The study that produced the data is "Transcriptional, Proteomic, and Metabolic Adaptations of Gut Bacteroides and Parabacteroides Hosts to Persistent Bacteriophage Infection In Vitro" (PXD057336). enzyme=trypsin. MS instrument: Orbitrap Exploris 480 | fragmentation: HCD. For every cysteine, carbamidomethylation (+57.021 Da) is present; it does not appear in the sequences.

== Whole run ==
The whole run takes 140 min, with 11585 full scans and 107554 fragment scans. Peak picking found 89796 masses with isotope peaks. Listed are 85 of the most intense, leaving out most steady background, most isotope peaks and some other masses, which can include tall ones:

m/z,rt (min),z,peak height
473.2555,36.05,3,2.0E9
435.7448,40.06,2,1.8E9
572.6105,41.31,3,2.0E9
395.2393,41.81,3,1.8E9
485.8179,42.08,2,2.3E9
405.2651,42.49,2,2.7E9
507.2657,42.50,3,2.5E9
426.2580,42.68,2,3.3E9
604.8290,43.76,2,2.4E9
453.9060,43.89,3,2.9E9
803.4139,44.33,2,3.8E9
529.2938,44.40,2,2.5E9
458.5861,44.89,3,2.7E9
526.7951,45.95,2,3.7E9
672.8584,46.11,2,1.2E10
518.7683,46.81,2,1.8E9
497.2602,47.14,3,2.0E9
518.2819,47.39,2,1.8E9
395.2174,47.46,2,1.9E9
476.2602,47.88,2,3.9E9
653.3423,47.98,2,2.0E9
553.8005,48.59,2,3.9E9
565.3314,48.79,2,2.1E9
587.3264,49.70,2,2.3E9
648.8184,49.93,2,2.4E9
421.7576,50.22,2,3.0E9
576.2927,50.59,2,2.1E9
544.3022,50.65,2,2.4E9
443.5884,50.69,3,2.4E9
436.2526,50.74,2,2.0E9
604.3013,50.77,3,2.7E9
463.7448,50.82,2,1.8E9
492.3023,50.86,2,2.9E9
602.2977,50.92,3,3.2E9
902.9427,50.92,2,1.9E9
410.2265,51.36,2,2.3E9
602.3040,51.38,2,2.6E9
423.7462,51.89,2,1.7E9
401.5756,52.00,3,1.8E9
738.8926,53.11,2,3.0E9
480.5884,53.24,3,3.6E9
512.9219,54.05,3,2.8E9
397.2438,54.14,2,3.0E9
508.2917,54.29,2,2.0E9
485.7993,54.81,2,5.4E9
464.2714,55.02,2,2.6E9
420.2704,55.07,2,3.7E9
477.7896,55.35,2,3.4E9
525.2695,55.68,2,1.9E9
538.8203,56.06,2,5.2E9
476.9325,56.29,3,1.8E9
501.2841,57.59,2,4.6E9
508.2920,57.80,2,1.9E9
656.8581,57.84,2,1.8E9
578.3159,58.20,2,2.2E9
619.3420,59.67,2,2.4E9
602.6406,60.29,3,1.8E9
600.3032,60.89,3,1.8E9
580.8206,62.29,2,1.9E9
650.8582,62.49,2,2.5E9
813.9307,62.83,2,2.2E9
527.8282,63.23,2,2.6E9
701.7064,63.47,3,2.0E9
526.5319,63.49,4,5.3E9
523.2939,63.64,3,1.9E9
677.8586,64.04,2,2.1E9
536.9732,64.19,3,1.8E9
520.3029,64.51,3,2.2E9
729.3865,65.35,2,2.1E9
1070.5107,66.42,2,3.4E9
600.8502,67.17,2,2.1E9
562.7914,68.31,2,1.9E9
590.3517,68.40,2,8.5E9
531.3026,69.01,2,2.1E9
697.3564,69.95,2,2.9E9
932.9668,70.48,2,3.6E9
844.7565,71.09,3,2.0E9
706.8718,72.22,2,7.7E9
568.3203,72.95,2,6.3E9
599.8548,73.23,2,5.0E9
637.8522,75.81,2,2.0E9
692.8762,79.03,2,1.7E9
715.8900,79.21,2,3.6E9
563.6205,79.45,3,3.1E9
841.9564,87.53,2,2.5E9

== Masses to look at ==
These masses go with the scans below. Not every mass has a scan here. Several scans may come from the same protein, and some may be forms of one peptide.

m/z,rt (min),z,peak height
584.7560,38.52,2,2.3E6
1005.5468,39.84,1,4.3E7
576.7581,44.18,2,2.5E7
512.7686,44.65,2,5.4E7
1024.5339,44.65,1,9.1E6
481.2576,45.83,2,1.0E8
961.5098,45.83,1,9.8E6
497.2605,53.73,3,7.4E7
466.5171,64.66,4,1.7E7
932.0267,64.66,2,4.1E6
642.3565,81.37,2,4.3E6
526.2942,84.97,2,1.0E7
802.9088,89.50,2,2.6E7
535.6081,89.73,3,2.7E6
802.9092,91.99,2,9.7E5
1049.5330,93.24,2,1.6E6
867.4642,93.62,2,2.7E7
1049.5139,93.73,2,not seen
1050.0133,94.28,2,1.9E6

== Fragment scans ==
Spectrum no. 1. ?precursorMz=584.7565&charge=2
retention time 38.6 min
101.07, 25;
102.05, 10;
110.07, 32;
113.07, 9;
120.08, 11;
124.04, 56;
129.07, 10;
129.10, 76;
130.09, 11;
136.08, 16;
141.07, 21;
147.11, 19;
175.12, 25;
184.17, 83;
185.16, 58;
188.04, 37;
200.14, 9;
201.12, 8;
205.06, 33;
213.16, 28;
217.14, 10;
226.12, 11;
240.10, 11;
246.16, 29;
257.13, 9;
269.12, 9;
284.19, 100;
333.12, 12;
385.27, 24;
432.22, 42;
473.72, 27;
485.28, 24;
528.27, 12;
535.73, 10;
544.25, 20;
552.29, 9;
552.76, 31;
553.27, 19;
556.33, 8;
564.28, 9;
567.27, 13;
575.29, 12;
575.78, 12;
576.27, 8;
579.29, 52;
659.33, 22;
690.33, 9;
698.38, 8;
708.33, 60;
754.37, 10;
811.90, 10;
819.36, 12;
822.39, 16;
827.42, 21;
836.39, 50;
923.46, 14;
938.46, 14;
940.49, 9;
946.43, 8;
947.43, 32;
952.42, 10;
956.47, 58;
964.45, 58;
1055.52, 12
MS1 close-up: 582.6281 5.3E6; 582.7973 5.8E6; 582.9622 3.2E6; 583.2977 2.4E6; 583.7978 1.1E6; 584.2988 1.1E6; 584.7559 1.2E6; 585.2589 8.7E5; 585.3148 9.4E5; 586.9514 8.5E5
Assignments: 101.07 (imm(Q)), 102.05 (imm(E)), 120.08 (imm(F)), 141.07 (b(2)-CH4SO), 175.12 (y(1)), 205.06 (b(2)), 246.16 (y(2)), 269.12 (b(3)-CH4SO), 333.12 (b(3)), 432.22 (y(4)), 473.72 (y(8)-H2O++), 552.76 (prec-CH4SO++), 579.29 (y(5)), 708.33 (y(6)), 819.36 (y(7)-NH3), 836.39 (y(7)), 946.43 (y(8)-H2O), 947.43 (y(8)-NH3), 964.45 (y(8))
Best candidate: GM[Oxidation]QQEFGEAR, 99%
Source protein: 3-methyl-2-oxobutanoate dehydrogenase (2-methylpropanoyl-transferring) (bfmBAB, A0A6N2QZZ4, Bacteroides intestinalis)

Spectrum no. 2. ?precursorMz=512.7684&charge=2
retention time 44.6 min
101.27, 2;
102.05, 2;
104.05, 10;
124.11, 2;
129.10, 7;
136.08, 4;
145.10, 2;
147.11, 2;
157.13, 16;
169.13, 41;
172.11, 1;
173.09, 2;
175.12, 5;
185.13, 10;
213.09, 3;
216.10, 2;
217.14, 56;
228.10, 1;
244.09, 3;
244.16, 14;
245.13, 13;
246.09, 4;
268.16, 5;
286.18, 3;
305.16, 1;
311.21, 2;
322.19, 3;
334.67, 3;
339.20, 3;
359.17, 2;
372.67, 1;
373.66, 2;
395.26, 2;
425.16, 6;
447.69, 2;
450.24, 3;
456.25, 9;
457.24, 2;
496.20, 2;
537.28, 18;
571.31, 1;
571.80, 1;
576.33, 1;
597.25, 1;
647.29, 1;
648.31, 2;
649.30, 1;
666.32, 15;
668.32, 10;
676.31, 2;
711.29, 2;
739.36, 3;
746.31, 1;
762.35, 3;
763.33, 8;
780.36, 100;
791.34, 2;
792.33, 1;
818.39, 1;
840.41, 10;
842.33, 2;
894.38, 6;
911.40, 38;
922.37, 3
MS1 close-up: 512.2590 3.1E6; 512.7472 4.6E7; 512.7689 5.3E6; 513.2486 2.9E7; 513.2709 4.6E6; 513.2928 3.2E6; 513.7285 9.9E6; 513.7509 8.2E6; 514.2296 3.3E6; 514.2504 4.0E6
Assignments: 129.10 (y(1)-H2O), 147.11 (y(1)), 157.13 (a(2)), 185.13 (b(2)), 244.16 (y(2)), 268.16 (b(3)-H2O), 286.18 (b(3)), 334.67 (y(6)++), 339.20 (b(4)-H2O), 456.25 (y(4)), 668.32 (y(6)), 739.36 (y(7)), 840.41 (y(8))
Best candidate: ALTAPDPDPK, 99%
Source protein: 3-methyl-2-oxobutanoate dehydrogenase (2-methylpropanoyl-transferring) (bfmBAB, A0A6N2QZZ4, Bacteroides intestinalis)
Likely co-fragmented peptide: IMNESQFR (2+), giving 175.12 (y(1)), 245.13 (b(2)), 322.19 (y(2)), 359.17 (b(3)), 450.24 (y(3)), 537.28 (y(4)), 666.32 (y(5)), 780.36 (y(6)), 911.40 (y(7))

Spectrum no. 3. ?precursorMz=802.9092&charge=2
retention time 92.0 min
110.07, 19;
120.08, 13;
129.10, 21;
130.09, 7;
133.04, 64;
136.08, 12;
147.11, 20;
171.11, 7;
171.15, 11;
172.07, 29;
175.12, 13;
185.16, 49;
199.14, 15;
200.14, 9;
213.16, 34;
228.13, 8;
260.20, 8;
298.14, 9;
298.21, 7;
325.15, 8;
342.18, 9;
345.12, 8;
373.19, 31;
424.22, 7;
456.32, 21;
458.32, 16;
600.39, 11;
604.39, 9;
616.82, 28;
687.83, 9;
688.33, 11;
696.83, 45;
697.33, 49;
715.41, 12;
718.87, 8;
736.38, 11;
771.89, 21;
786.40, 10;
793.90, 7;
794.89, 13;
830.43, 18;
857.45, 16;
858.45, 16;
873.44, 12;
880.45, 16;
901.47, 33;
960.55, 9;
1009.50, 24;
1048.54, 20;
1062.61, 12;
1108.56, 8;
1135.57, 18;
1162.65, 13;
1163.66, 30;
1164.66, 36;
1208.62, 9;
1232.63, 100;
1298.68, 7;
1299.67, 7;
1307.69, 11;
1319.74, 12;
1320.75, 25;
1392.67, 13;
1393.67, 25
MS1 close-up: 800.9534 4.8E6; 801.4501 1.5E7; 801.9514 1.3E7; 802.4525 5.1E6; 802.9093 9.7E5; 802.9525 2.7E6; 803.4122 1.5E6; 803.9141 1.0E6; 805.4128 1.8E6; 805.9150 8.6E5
Assignments: 120.08 (imm(F)), 133.04 (imm(C(cam))), 175.12 (y(1)), 185.16 (a(2)), 213.16 (b(2)), 345.12 (internal-CPS), 373.19 (b(3)), 600.39 (y(6)), 616.82 (y(12)++), 687.83 (y(13)-H2O++), 688.33 (y(13)-NH3++), 696.83 (y(13)++), 697.33 (y(13)++ iso1), 715.41 (y(7)), 793.90 (prec-H2O++), 830.43 (y(8)), 901.47 (y(9)), 1048.54 (y(10)), 1135.57 (y(11)), 1232.63 (y(12)), 1392.67 (y(13))
Best candidate: IVCPSFADDAAGLLR, 99%
Source protein: 3-methyl-2-oxobutanoate dehydrogenase (2-methylpropanoyl-transferring) (bfmBAB, A0A6N2QZZ4, Bacteroides intestinalis)

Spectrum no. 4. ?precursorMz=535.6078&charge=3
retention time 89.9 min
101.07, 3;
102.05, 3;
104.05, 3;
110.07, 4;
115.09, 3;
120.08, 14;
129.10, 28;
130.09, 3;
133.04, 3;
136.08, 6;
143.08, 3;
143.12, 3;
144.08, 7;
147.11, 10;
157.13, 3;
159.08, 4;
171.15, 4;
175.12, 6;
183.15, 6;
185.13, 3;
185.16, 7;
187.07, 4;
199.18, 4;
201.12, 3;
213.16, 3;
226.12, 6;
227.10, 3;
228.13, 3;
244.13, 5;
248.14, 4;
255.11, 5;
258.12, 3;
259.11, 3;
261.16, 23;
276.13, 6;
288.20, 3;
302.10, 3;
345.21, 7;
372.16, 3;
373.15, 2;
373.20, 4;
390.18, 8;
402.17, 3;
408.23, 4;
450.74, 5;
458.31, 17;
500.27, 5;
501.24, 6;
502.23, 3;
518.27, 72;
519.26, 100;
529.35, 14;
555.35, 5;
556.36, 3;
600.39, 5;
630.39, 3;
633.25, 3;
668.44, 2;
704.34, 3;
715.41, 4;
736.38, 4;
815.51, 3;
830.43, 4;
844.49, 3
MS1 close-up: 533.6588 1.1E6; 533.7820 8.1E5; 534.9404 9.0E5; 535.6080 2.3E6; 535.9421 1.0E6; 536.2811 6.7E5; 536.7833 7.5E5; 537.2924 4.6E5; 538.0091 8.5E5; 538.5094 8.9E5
Same neutral mass as scan 3, in a different charge state, but 2 min earlier. Shared peaks include that scan's b(2), y(1), y(6), y(7) and y(8).
Assignments: 120.08 (imm(F)), 133.04 (imm(C(cam))), 175.12 (y(1)), 185.16 (a(2)), 213.16 (b(2)), 288.20 (y(2)), 458.31 (y(4)), 529.35 (y(5)), 600.39 (y(6)), 704.34 (b(6)), 715.41 (y(7)), 830.43 (y(8))
Best candidate: IVCPSFADDAAGLLR, 99%
Source protein: 3-methyl-2-oxobutanoate dehydrogenase (2-methylpropanoyl-transferring) (bfmBAB, A0A6N2QZZ4, Bacteroides intestinalis)

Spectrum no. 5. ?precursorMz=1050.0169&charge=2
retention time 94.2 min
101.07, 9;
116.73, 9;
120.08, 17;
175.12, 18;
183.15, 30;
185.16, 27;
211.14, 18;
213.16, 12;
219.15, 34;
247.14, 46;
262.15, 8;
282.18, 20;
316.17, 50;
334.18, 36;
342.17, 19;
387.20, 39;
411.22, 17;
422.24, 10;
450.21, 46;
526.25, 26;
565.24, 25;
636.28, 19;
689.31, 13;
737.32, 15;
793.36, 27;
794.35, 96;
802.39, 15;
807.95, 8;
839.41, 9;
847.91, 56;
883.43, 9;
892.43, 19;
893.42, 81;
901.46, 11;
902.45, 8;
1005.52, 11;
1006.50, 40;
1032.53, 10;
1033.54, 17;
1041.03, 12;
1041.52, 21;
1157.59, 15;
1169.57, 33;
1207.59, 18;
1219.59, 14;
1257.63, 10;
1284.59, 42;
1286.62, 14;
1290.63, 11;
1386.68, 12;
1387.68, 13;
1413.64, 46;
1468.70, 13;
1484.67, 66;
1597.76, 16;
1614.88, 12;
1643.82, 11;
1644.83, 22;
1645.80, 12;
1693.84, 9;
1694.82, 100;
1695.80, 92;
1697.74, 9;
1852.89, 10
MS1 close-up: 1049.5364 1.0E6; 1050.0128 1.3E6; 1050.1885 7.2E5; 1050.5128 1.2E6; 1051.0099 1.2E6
Assignments: 120.08 (imm(F)), 175.12 (y(1)), 183.15 (internal-PI-CO), 185.16 (internal-IV-CO), 211.14 (internal-PI), 213.16 (internal-IV), 219.15 (a(2)), 247.14 (b(2)), 262.15 (y(2)), 282.18 (internal-API), 316.17 (b(3)-H2O), 334.18 (b(3)), 387.20 (b(4)-H2O), 411.22 (internal-PIAE), 450.21 (y(4)), 526.25 (internal-PIAED), 565.24 (y(5)), 636.28 (y(6)), 689.31 (internal-PIAEDY), 737.32 (y(7)), 794.35 (y(8)), 839.41 (y(16)-NH3++), 847.91 (y(16)++), 883.43 (y(17)++), 893.42 (y(9)), 1006.50 (y(10)), 1169.57 (y(11)), 1284.59 (y(12)), 1413.64 (y(13)), 1484.67 (y(14)), 1597.76 (y(15)), 1694.82 (y(16)), 1852.89 (y(18))
Best candidate: VFSAPIAEDYIVGTAN[Deamidated]GMSR, 90%
Source protein: 3-methyl-2-oxobutanoate dehydrogenase (2-methylpropanoyl-transferring) (bfmBAB, A0A6N2QZZ4, Bacteroides intestinalis)

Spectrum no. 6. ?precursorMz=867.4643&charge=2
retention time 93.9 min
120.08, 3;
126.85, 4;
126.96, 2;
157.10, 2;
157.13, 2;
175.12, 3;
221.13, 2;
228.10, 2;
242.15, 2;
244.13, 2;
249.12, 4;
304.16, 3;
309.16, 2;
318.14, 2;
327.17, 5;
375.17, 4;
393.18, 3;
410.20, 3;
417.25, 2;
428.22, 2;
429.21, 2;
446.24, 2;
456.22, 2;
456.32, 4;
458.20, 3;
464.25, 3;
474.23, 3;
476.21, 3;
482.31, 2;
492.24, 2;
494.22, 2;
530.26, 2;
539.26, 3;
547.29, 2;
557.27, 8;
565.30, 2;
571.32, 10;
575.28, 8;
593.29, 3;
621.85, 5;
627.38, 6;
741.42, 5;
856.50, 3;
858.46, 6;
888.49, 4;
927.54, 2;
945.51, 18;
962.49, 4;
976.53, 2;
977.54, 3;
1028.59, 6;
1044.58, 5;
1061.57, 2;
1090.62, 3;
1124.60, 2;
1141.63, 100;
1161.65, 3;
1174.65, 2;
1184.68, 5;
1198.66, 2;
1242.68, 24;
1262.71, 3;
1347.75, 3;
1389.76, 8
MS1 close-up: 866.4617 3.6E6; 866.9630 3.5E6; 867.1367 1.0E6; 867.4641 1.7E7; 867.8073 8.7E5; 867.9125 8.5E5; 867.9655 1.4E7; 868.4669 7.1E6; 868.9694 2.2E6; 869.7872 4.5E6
Assignments: 120.08 (imm(F)), 157.10 (b(2)), 175.12 (y(1)), 221.13 (internal-TF-CO), 244.13 (b(3)), 249.12 (internal-TF), 304.16 (y(2)), 327.17 (b(4)-H2O), 393.18 (internal-GSTF), 417.25 (y(3)), 464.25 (a(5)), 474.23 (b(5)-H2O), 492.24 (b(5)), 565.30 (a(6)), 571.32 (y(10)++), 575.28 (b(6)-H2O), 593.29 (b(6)), 621.85 (y(11)++), 627.38 (y(5)), 741.42 (y(6)), 858.46 (prec-H2O++), 888.49 (y(7)), 945.51 (y(8)), 1044.58 (y(9)), 1124.60 (y(10)-NH3), 1141.63 (y(10)), 1242.68 (y(11)), 1389.76 (y(12))
Best candidate: VGSTFTPVGFNPILER, 99%
Source protein: 3-methyl-2-oxobutanoate dehydrogenase (2-methylpropanoyl-transferring) (bfmBAB, A0A6N2QZZ4, Bacteroides intestinalis)

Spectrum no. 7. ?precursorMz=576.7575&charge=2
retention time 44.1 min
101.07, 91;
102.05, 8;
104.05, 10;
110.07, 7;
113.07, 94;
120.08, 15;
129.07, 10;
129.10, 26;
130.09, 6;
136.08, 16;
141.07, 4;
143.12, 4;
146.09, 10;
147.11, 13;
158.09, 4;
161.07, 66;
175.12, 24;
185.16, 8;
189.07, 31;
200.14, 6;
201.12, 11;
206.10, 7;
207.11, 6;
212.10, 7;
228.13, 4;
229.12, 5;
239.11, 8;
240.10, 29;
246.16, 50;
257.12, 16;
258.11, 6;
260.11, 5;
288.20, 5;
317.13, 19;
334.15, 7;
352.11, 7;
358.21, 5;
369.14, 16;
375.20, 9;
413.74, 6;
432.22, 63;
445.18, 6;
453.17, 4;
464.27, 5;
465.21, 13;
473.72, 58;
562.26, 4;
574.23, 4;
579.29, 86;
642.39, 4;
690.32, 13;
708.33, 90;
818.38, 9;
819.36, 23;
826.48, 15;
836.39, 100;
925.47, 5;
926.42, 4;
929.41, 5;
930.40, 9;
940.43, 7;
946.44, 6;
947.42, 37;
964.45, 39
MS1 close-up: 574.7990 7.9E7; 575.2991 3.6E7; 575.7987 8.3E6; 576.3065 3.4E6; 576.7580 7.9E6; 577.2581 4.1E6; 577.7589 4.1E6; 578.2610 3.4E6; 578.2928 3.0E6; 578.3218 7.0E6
Compared with scan 1, this peptide measures about 16.00 Da lighter. Recurring here: that scan's y(1), y(2), y(4), y(5), y(6), y(7) and y(8). Moved by the same mass: that scan's b(2) to 189.07, b(3) to 317.13.
Assignments: 101.07 (imm(Q)), 102.05 (imm(E)), 104.05 (imm(M)), 120.08 (imm(F)), 158.09 (y(1)-NH3), 161.07 (a(2)), 175.12 (y(1)), 189.07 (b(2)), 240.10 (internal-QE-H2O), 246.16 (y(2)), 257.12 (internal-QQ), 258.11 (internal-QE), 260.11 (internal-MQ), 317.13 (b(3)), 375.20 (y(3)), 432.22 (y(4)), 473.72 (y(8)-H2O++), 562.26 (y(5)-NH3), 574.23 (b(5)), 579.29 (y(5)), 690.32 (y(6)-H2O), 708.33 (y(6)), 818.38 (y(7)-H2O), 819.36 (y(7)-NH3), 836.39 (y(7)), 946.44 (y(8)-H2O), 947.42 (y(8)-NH3), 964.45 (y(8))
Best candidate: GMQQEFGEAR, 99%
Source protein: 3-methyl-2-oxobutanoate dehydrogenase (2-methylpropanoyl-transferring) (bfmBAB, A0A6N2QZZ4, Bacteroides intestinalis)

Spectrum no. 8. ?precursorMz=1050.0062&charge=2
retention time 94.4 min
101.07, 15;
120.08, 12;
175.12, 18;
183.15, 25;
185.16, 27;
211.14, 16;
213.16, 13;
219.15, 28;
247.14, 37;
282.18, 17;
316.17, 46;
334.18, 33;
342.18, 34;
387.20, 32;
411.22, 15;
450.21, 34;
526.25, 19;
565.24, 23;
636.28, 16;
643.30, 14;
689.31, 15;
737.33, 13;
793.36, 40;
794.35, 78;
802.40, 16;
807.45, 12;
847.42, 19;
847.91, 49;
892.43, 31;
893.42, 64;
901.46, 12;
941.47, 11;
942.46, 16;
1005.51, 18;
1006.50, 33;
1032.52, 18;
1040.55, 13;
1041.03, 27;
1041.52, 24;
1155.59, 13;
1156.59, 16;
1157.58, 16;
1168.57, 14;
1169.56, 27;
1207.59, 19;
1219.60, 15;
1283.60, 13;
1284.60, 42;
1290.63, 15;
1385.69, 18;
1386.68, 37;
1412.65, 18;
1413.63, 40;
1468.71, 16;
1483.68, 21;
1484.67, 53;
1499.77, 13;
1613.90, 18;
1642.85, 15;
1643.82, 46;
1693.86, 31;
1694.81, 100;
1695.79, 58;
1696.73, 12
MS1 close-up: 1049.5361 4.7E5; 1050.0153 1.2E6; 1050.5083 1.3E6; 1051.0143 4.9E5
Same precursor as scan 5 and at about the same time. Recurring here: that scan's y(9), y(10), y(11), y(12), y(13), y(14), y(16) and y(16)++.
Assignments: 120.08 (imm(F)), 175.12 (y(1)), 183.15 (internal-PI-CO), 185.16 (internal-IV-CO), 211.14 (internal-PI), 213.16 (internal-IV), 219.15 (a(2)), 247.14 (b(2)), 282.18 (internal-API), 316.17 (b(3)-H2O), 334.18 (b(3)), 387.20 (b(4)-H2O), 411.22 (internal-PIAE), 450.21 (y(4)), 526.25 (internal-PIAED), 565.24 (y(5)), 636.28 (y(6)), 689.31 (internal-PIAEDY), 737.33 (y(7)), 794.35 (y(8)), 847.91 (y(16)++), 893.42 (y(9)), 1006.50 (y(10)), 1169.56 (y(11)), 1284.60 (y(12)), 1413.63 (y(13)), 1484.67 (y(14)), 1694.81 (y(16))
Best candidate: VFSAPIAEDYIVGTAN[Deamidated]GMSR, 98%
Source protein: 3-methyl-2-oxobutanoate dehydrogenase (2-methylpropanoyl-transferring) (bfmBAB, A0A6N2QZZ4, Bacteroides intestinalis)

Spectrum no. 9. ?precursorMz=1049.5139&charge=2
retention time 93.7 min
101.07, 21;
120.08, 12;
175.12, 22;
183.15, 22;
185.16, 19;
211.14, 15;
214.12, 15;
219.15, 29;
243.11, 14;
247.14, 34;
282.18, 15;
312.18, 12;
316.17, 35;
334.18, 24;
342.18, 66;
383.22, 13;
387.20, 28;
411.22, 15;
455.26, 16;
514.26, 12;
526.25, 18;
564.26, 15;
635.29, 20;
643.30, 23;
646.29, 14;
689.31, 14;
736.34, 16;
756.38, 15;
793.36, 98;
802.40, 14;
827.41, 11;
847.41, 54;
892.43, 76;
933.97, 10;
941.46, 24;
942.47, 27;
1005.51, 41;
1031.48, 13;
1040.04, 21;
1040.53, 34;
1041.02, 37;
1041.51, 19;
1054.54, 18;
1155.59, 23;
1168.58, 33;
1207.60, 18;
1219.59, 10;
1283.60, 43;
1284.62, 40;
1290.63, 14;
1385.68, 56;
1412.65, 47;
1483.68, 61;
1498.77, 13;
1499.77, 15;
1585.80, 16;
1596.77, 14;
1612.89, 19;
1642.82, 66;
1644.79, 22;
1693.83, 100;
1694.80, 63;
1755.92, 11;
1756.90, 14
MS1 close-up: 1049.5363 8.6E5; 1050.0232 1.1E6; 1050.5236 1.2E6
Relative to scan 8, this peptide measures about 0.98 Da lighter. The peaks in common include scan 8's b(2), b(3) and y(1). Moved by the same mass: scan 8's y(5) to 564.26, y(6) to 635.29, y(7) to 736.34, y(8) to 793.36, y(9) to 892.43.
Assignments: 120.08 (imm(F)), 175.12 (y(1)), 183.15 (internal-PI-CO), 211.14 (internal-PI), 219.15 (a(2)), 243.11 (internal-ANG), 247.14 (b(2)), 282.18 (internal-API), 316.17 (b(3)-H2O), 334.18 (b(3)), 387.20 (b(4)-H2O), 411.22 (internal-PIAE), 526.25 (internal-PIAED), 564.26 (y(5)), 635.29 (y(6)), 689.31 (internal-PIAEDY), 736.34 (y(7)), 793.36 (y(8)), 847.41 (y(16)++), 892.43 (y(9)), 1005.51 (y(10)), 1168.58 (y(11)), 1283.60 (y(12)), 1412.65 (y(13)), 1483.68 (y(14)), 1596.77 (y(15)), 1693.83 (y(16))
Best candidate: VFSAPIAEDYIVGTANGMSR, 99%
Source protein: 3-methyl-2-oxobutanoate dehydrogenase (2-methylpropanoyl-transferring) (bfmBAB, A0A6N2QZZ4, Bacteroides intestinalis)
Likely co-fragmented peptide: VNQIGSLTETLNAIEMAHR (2+), giving 214.12 (b(2)), 312.18 (y(2)), 342.18 (b(3)), 383.22 (y(3)), 455.26 (b(4)), 514.26 (y(4)), 643.30 (y(5)), 756.38 (y(6)), 941.46 (y(8)), 1155.59 (y(10)), 1385.68 (y(12)), 1498.77 (y(13)), 1585.80 (y(14)), 1642.82 (y(15))

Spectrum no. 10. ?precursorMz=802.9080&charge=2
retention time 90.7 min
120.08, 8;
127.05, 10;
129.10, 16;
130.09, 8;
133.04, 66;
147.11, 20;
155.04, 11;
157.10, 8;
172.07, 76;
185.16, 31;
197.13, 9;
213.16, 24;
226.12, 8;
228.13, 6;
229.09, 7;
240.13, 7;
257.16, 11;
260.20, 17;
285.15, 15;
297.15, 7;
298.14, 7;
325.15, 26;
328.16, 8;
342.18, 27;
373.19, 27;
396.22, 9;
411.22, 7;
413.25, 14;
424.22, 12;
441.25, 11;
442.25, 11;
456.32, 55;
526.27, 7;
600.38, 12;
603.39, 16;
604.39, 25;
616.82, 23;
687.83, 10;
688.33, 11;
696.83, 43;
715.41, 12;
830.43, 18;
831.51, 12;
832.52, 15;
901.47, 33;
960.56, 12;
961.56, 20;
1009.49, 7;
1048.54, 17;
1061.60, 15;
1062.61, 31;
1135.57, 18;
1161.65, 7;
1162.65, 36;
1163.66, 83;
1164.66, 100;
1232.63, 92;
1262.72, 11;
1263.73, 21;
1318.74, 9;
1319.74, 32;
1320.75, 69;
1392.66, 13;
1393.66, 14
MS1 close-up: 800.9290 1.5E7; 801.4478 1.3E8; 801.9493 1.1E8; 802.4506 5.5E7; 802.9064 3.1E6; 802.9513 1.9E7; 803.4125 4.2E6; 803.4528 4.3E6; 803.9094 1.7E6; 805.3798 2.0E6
The same neutral mass as scan 4, at another charge. Recurring here: scan 4's b(2), y(6), y(7) and y(8).
Assignments: 120.08 (imm(F)), 133.04 (imm(C(cam))), 185.16 (a(2)), 213.16 (b(2)), 373.19 (b(3)), 600.38 (y(6)), 616.82 (y(12)++), 687.83 (y(13)-H2O++), 688.33 (y(13)-H2O++ iso1), 696.83 (y(13)++), 715.41 (y(7)), 830.43 (y(8)), 901.47 (y(9)), 1048.54 (y(10)), 1135.57 (y(11)), 1232.63 (y(12)), 1392.66 (y(13)), 1393.66 (y(13) iso1)
Best candidate: IVCPSFADDAAGLLR, 99%
Source protein: 3-methyl-2-oxobutanoate dehydrogenase (2-methylpropanoyl-transferring) (bfmBAB, A0A6N2QZZ4, Bacteroides intestinalis)
Likely co-fragmented peptide: GNIGVTTENIFPVIK (2+), giving 147.11 (y(1)), 172.07 (b(2)), 260.20 (y(2)), 285.15 (b(3)), 342.18 (b(4)), 441.25 (b(5)), 456.32 (y(4)), 603.39 (y(5)), 1161.65 (y(10))

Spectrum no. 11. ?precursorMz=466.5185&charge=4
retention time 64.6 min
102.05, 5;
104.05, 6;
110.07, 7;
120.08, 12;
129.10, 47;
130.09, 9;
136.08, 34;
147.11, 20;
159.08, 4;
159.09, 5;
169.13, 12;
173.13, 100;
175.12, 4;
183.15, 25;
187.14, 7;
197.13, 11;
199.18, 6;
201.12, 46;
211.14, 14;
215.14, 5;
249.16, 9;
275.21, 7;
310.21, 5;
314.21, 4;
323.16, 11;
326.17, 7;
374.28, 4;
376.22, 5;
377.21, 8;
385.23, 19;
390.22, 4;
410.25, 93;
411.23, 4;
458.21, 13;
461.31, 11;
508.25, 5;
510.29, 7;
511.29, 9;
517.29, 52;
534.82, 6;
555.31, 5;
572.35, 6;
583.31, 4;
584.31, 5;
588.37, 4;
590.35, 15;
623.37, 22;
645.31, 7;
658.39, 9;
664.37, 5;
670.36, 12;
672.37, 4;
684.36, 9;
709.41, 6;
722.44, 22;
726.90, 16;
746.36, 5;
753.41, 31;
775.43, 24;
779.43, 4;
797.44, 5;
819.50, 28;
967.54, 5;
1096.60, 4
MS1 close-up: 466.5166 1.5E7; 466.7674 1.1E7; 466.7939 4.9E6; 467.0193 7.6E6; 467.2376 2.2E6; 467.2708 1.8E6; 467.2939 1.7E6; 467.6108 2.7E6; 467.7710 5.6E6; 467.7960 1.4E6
Assignments: 102.05 (imm(E)), 129.10 (y(1)-H2O), 130.09 (y(1)-NH3), 136.08 (imm(Y)), 147.11 (y(1)), 173.13 (a(2)), 187.14 (internal-TI-CO), 197.13 (internal-TI-H2O), 201.12 (b(2)), 215.14 (internal-TI), 275.21 (y(2)), 314.21 (b(3)), 326.17 (internal-PLD), 374.28 (y(3)), 377.21 (y(6)++), 461.31 (y(4)), 517.29 (y(13)+++), 583.31 (internal-PLDKE), 590.35 (y(5)), 670.36 (y(11)++), 684.36 (internal-PLDKET), 726.90 (y(12)++), 753.41 (y(6)), 775.43 (y(13)++), 967.54 (y(8)), 1096.60 (y(9))
Best candidate: SLIPLDKETIYESVKK, 99%
Source protein: 3-methyl-2-oxobutanoate dehydrogenase (2-methylpropanoyl-transferring) (bfmBAB, A0A6N2QZZ4, Bacteroides intestinalis)
Likely co-fragmented peptide: IPVIVTYK (2+), giving 211.14 (b(2)), 310.21 (b(3)), 411.23 (y(3)), 510.29 (y(4)), 623.37 (y(5)), 722.44 (y(6)), 819.50 (y(7))

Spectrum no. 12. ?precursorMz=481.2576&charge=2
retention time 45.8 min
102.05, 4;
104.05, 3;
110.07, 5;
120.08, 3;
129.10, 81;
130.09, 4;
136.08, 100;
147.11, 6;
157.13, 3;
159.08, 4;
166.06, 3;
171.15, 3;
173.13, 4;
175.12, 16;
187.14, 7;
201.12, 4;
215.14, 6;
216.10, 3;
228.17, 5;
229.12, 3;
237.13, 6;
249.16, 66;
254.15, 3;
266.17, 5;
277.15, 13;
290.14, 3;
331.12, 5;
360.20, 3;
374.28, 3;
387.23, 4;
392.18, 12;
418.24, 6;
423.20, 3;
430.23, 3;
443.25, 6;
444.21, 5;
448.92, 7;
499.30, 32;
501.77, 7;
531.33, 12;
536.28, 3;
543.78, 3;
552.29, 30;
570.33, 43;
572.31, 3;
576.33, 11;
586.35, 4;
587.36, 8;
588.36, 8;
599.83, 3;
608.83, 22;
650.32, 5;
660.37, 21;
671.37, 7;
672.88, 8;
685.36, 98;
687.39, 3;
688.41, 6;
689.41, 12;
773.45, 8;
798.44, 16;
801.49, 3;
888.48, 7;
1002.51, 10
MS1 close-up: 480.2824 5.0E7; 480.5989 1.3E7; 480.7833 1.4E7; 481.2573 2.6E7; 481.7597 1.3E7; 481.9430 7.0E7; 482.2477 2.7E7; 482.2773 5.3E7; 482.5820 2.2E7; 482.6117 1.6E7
Assignments: 136.08 (imm(Y)), 175.12 (y(1)), 201.12 (internal-LD-CO), 229.12 (internal-LD), 249.16 (a(2)), 277.15 (b(2)), 392.18 (b(3)), 499.30 (y(4)), 570.33 (y(5)), 685.36 (y(6)), 798.44 (y(7))
Best candidate: YLDAPVQR, 99%
Source protein: 3-methyl-2-oxobutanoate dehydrogenase (2-methylpropanoyl-transferring) (bfmBAB, A0A6N2QZZ4, Bacteroides intestinalis)
Likely co-fragmented peptide: VKITNDIELKDR (3+), giving 228.17 (b(2)), 290.14 (y(2)), 418.24 (y(3)), 531.33 (y(4)), 660.37 (y(5)), 671.37 (b(6)), 773.45 (y(6)), 888.48 (y(7)), 1002.51 (y(8))

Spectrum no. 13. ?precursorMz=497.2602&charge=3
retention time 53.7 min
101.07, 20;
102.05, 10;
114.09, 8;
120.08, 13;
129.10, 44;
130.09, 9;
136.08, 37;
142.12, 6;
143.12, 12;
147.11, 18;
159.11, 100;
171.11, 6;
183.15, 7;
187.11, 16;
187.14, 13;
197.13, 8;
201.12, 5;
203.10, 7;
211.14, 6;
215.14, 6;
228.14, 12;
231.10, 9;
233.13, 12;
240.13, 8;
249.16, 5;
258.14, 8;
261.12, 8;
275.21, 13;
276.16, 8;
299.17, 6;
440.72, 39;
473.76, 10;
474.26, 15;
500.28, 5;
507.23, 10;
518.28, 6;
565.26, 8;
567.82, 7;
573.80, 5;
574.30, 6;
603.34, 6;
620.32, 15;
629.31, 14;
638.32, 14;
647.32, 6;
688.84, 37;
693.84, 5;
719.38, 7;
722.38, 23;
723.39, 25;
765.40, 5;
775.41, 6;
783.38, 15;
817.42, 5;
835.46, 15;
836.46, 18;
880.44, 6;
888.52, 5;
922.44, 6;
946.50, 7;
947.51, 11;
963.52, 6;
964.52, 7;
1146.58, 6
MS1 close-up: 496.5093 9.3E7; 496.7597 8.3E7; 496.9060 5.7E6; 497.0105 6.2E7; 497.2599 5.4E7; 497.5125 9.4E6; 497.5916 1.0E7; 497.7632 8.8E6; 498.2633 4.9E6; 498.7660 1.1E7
Assignments: 102.05 (imm(E)), 129.10 (y(1)-H2O), 130.09 (y(1)-NH3), 147.11 (y(1)), 187.14 (a(2)), 197.13 (b(2)-H2O), 203.10 (y(3)++), 215.14 (b(2)), 258.14 (y(2)-H2O), 276.16 (y(2)), 500.28 (y(4)-H2O), 518.28 (y(4)), 573.80 (y(9)++), 574.30 (y(9)++ iso1), 629.31 (y(5)-H2O), 638.32 (y(10)++), 647.32 (y(5)), 688.84 (y(11)++), 775.41 (y(6)), 888.52 (y(7)), 1146.58 (y(9))
Best candidate: LTEEELKEIEEK, 99%
Source protein: 3-methyl-2-oxobutanoate dehydrogenase (2-methylpropanoyl-transferring) (bfmBAB, A0A6N2QZZ4, Bacteroides intestinalis)
Likely co-fragmented peptide: LPYLANM[Oxidation]R (2+), giving 211.14 (b(2)), 507.23 (y(4)), 620.32 (y(5)), 783.38 (y(6)), 880.44 (y(7))

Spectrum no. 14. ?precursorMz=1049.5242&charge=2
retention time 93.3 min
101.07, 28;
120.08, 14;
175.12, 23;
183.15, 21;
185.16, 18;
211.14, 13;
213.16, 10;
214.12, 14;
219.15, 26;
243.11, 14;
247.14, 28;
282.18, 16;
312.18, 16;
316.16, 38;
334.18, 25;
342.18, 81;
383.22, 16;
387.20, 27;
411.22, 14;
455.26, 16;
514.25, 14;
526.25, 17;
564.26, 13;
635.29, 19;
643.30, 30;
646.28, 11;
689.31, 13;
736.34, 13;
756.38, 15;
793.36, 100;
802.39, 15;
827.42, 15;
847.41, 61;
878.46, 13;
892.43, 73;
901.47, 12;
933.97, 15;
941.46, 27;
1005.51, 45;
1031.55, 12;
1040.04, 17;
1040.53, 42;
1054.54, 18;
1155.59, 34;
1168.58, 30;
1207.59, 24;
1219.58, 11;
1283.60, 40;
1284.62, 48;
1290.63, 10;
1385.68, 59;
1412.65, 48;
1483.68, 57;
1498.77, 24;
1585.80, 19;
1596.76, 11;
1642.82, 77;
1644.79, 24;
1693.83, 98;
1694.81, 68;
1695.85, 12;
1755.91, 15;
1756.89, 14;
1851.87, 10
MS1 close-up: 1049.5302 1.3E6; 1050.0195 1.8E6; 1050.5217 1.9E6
The same precursor as scan 9 and at about the same time. Recurring here: scan 9's y(10), y(11), y(12), y(13), y(14), y(15), y(16) and y(16)++.
Assignments: 120.08 (imm(F)), 175.12 (y(1)), 183.15 (internal-PI-CO), 185.16 (internal-IV-CO), 211.14 (internal-PI), 213.16 (internal-IV), 219.15 (a(2)), 243.11 (internal-ANG), 247.14 (b(2)), 282.18 (internal-API), 316.16 (b(3)-H2O), 334.18 (b(3)), 387.20 (b(4)-H2O), 411.22 (internal-PIAE), 526.25 (internal-PIAED), 564.26 (y(5)), 635.29 (y(6)), 689.31 (internal-PIAEDY), 736.34 (y(7)), 793.36 (y(8)), 847.41 (y(16)++), 892.43 (y(9)), 1005.51 (y(10)), 1168.58 (y(11)), 1283.60 (y(12)), 1412.65 (y(13)), 1483.68 (y(14)), 1596.76 (y(15)), 1693.83 (y(16)), 1851.87 (y(18))
Best candidate: VFSAPIAEDYIVGTANGMSR, 90%
Source protein: 3-methyl-2-oxobutanoate dehydrogenase (2-methylpropanoyl-transferring) (bfmBAB, A0A6N2QZZ4, Bacteroides intestinalis)
Likely co-fragmented peptide: VNQIGSLTETLNAIEMAHR (2+), giving 214.12 (b(2)), 312.18 (y(2)), 342.18 (b(3)), 383.22 (y(3)), 455.26 (b(4)), 514.25 (y(4)), 643.30 (y(5)), 756.38 (y(6)), 827.42 (y(7)), 941.46 (y(8)), 1054.54 (y(9)), 1155.59 (y(10)), 1385.68 (y(12)), 1498.77 (y(13)), 1585.80 (y(14)), 1642.82 (y(15)), 1755.91 (y(16))

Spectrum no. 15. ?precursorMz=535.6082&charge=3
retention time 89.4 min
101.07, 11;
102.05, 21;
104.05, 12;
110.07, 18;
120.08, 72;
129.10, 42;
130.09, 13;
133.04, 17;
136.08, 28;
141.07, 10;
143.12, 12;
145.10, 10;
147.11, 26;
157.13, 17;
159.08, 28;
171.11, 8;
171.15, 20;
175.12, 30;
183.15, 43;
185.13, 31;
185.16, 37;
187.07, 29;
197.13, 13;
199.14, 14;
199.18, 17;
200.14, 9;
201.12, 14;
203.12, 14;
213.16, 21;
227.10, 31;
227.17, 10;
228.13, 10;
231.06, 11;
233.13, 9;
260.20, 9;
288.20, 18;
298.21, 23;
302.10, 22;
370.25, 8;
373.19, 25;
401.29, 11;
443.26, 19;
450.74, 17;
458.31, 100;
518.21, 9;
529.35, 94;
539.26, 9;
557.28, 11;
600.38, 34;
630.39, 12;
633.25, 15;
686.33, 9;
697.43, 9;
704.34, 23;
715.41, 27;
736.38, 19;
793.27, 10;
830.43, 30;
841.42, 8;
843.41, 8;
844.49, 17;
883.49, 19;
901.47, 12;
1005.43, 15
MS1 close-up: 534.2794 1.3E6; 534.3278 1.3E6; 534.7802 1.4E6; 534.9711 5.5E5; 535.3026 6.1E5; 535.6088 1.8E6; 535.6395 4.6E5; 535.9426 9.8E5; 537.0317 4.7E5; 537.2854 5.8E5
Same neutral mass as scan 3, at another charge, but 3 min earlier. Shared peaks include scan 3's b(2), b(3), y(1), y(6), y(7), y(8) and y(9).
Assignments: 120.08 (imm(F)), 133.04 (imm(C(cam))), 143.12 (internal-GL-CO), 159.08 (internal-AD-CO), 171.11 (internal-GL), 175.12 (y(1)), 185.16 (a(2)), 187.07 (internal-AD), 199.18 (internal-LL-CO), 213.16 (b(2)), 227.17 (internal-LL), 231.06 (internal-DD), 288.20 (y(2)), 302.10 (internal-ADD), 373.19 (b(3)), 401.29 (y(3)), 458.31 (y(4)), 529.35 (y(5)), 539.26 (b(5)-H2O), 557.28 (b(5)), 600.38 (y(6)), 633.25 (internal-PSFADD), 686.33 (b(6)-H2O), 704.34 (b(6)), 715.41 (y(7)), 830.43 (y(8)), 901.47 (y(9)), 1005.43 (b(9))
Best candidate: IVCPSFADDAAGLLR, 99%
Source protein: 3-methyl-2-oxobutanoate dehydrogenase (2-methylpropanoyl-transferring) (bfmBAB, A0A6N2QZZ4, Bacteroides intestinalis)

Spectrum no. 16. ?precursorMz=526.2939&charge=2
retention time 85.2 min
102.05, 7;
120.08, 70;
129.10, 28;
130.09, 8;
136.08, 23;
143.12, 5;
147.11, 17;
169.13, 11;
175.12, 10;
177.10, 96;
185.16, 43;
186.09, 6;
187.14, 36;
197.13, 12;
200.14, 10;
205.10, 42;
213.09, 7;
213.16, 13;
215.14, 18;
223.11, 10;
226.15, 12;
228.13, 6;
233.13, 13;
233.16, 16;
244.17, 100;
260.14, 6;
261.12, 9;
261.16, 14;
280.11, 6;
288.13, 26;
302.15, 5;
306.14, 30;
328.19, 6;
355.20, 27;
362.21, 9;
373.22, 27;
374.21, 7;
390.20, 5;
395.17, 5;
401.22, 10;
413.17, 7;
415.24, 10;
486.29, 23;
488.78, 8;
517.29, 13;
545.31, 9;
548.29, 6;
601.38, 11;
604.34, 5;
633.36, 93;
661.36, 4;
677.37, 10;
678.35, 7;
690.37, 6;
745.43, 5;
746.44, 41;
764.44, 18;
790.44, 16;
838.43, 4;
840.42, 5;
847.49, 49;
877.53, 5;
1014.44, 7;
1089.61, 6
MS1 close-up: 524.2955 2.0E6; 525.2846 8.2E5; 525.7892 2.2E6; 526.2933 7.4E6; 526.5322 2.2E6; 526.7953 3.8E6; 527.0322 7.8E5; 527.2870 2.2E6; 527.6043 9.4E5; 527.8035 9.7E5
Assignments: 102.05 (imm(E)), 120.08 (imm(F)), 129.10 (y(1)-H2O), 130.09 (y(1)-NH3), 147.11 (y(1)), 177.10 (a(2)), 187.14 (internal-TL-CO), 197.13 (internal-TL-H2O), 205.10 (b(2)), 215.14 (internal-TL), 226.15 (y(2)-H2O), 233.16 (internal-LF-CO), 244.17 (y(2)), 261.16 (internal-LF), 288.13 (b(3)-H2O), 306.14 (b(3)), 355.20 (y(3)-H2O), 362.21 (internal-FTL), 390.20 (internal-FIE), 401.22 (b(4)-H2O), 415.24 (y(7)-H2O++), 486.29 (y(4)), 488.78 (y(8)-H2O++), 517.29 (prec-H2O++), 548.29 (b(5)-H2O), 633.36 (y(5)), 746.44 (y(6)), 847.49 (y(7))
Best candidate: GFTLFIEPK, 75%; alternatively GFTLFLEPK, 20%
The sequence fits with Ile and with Leu.
Source protein: 3-methyl-2-oxobutanoate dehydrogenase (2-methylpropanoyl-transferring) (bfmBAB, A0A6N2QZZ4, Bacteroides intestinalis)
Likely co-fragmented peptide: VINLDKDSEPDIYNAIKR (4+), giving 175.12 (y(1)), 213.16 (b(2)), 601.38 (y(5)), 764.44 (y(6)), 877.53 (y(7)), 1089.61 (y(9))

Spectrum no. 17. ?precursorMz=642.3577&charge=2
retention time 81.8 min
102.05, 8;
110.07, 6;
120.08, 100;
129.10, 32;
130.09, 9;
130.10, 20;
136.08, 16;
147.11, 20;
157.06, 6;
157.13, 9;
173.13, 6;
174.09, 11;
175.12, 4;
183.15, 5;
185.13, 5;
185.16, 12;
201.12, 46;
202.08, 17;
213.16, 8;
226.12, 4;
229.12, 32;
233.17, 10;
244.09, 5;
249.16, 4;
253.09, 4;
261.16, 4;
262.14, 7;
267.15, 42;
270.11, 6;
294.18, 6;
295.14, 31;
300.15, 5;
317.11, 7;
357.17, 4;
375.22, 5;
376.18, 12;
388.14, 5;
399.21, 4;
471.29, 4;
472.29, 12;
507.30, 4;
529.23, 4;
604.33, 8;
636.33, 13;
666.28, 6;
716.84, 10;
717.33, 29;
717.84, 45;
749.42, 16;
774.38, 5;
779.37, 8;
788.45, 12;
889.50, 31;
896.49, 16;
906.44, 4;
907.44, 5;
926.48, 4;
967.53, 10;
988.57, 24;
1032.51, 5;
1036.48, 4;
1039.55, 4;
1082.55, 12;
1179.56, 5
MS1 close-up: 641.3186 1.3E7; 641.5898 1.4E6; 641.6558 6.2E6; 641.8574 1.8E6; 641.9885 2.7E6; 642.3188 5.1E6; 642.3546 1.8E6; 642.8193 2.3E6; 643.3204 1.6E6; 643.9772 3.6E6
Assignments: 102.05 (imm(E)), 120.08 (imm(F)), 129.10 (y(1)-H2O), 130.09 (y(1)-NH3), 147.11 (y(1)), 267.15 (a(2)), 295.14 (b(2)), 357.17 (internal-INE), 604.33 (y(5)), 788.45 (y(7)), 889.50 (y(8)), 988.57 (y(9))
Best candidate: FFVTAINETLK as its M+1 isotope, 99%
Source protein: 3-methyl-2-oxobutanoate dehydrogenase (2-methylpropanoyl-transferring) (bfmBAB, A0A6N2QZZ4, Bacteroides intestinalis)

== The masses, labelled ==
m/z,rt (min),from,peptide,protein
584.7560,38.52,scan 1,GM[Oxidation]QQEFGEAR,bfmBAB
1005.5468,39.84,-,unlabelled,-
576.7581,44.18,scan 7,GMQQEFGEAR,bfmBAB
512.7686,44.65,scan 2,ALTAPDPDPK,bfmBAB
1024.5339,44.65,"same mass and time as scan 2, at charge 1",ALTAPDPDPK,bfmBAB
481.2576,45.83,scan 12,YLDAPVQR,bfmBAB
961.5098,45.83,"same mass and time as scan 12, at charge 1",YLDAPVQR,bfmBAB
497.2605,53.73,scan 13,LTEEELKEIEEK,bfmBAB
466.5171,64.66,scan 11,SLIPLDKETIYESVKK,bfmBAB
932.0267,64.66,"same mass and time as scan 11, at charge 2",SLIPLDKETIYESVKK,bfmBAB
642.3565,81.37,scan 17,FFVTAINETLK as its M+1 isotope,bfmBAB
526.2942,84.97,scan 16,GFTLFIEPK (I or L uncertain),bfmBAB
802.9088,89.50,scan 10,IVCPSFADDAAGLLR,bfmBAB
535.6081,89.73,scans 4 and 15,IVCPSFADDAAGLLR,bfmBAB
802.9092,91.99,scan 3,IVCPSFADDAAGLLR,bfmBAB
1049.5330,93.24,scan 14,VFSAPIAEDYIVGTANGMSR,bfmBAB
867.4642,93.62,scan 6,VGSTFTPVGFNPILER,bfmBAB
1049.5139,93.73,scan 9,VFSAPIAEDYIVGTANGMSR,bfmBAB
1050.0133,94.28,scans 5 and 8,VFSAPIAEDYIVGTAN[Deamidated]GMSR,bfmBAB

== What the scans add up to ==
- Scans 1, 2, 3, 4, 5, 6, 7, 8, 9, 10, 11, 12, 13, 14, 15, 16 and 17: 10 peptides of 3-methyl-2-oxobutanoate dehydrogenase (2-methylpropanoyl-transferring) (bfmBAB, A0A6N2QZZ4, Bacteroides intestinalis). These scans cover residues 289-300, 312-321, 351-361, 391-420, 495-509, 516-524, 590-605 and 636-659 of its 678 residues.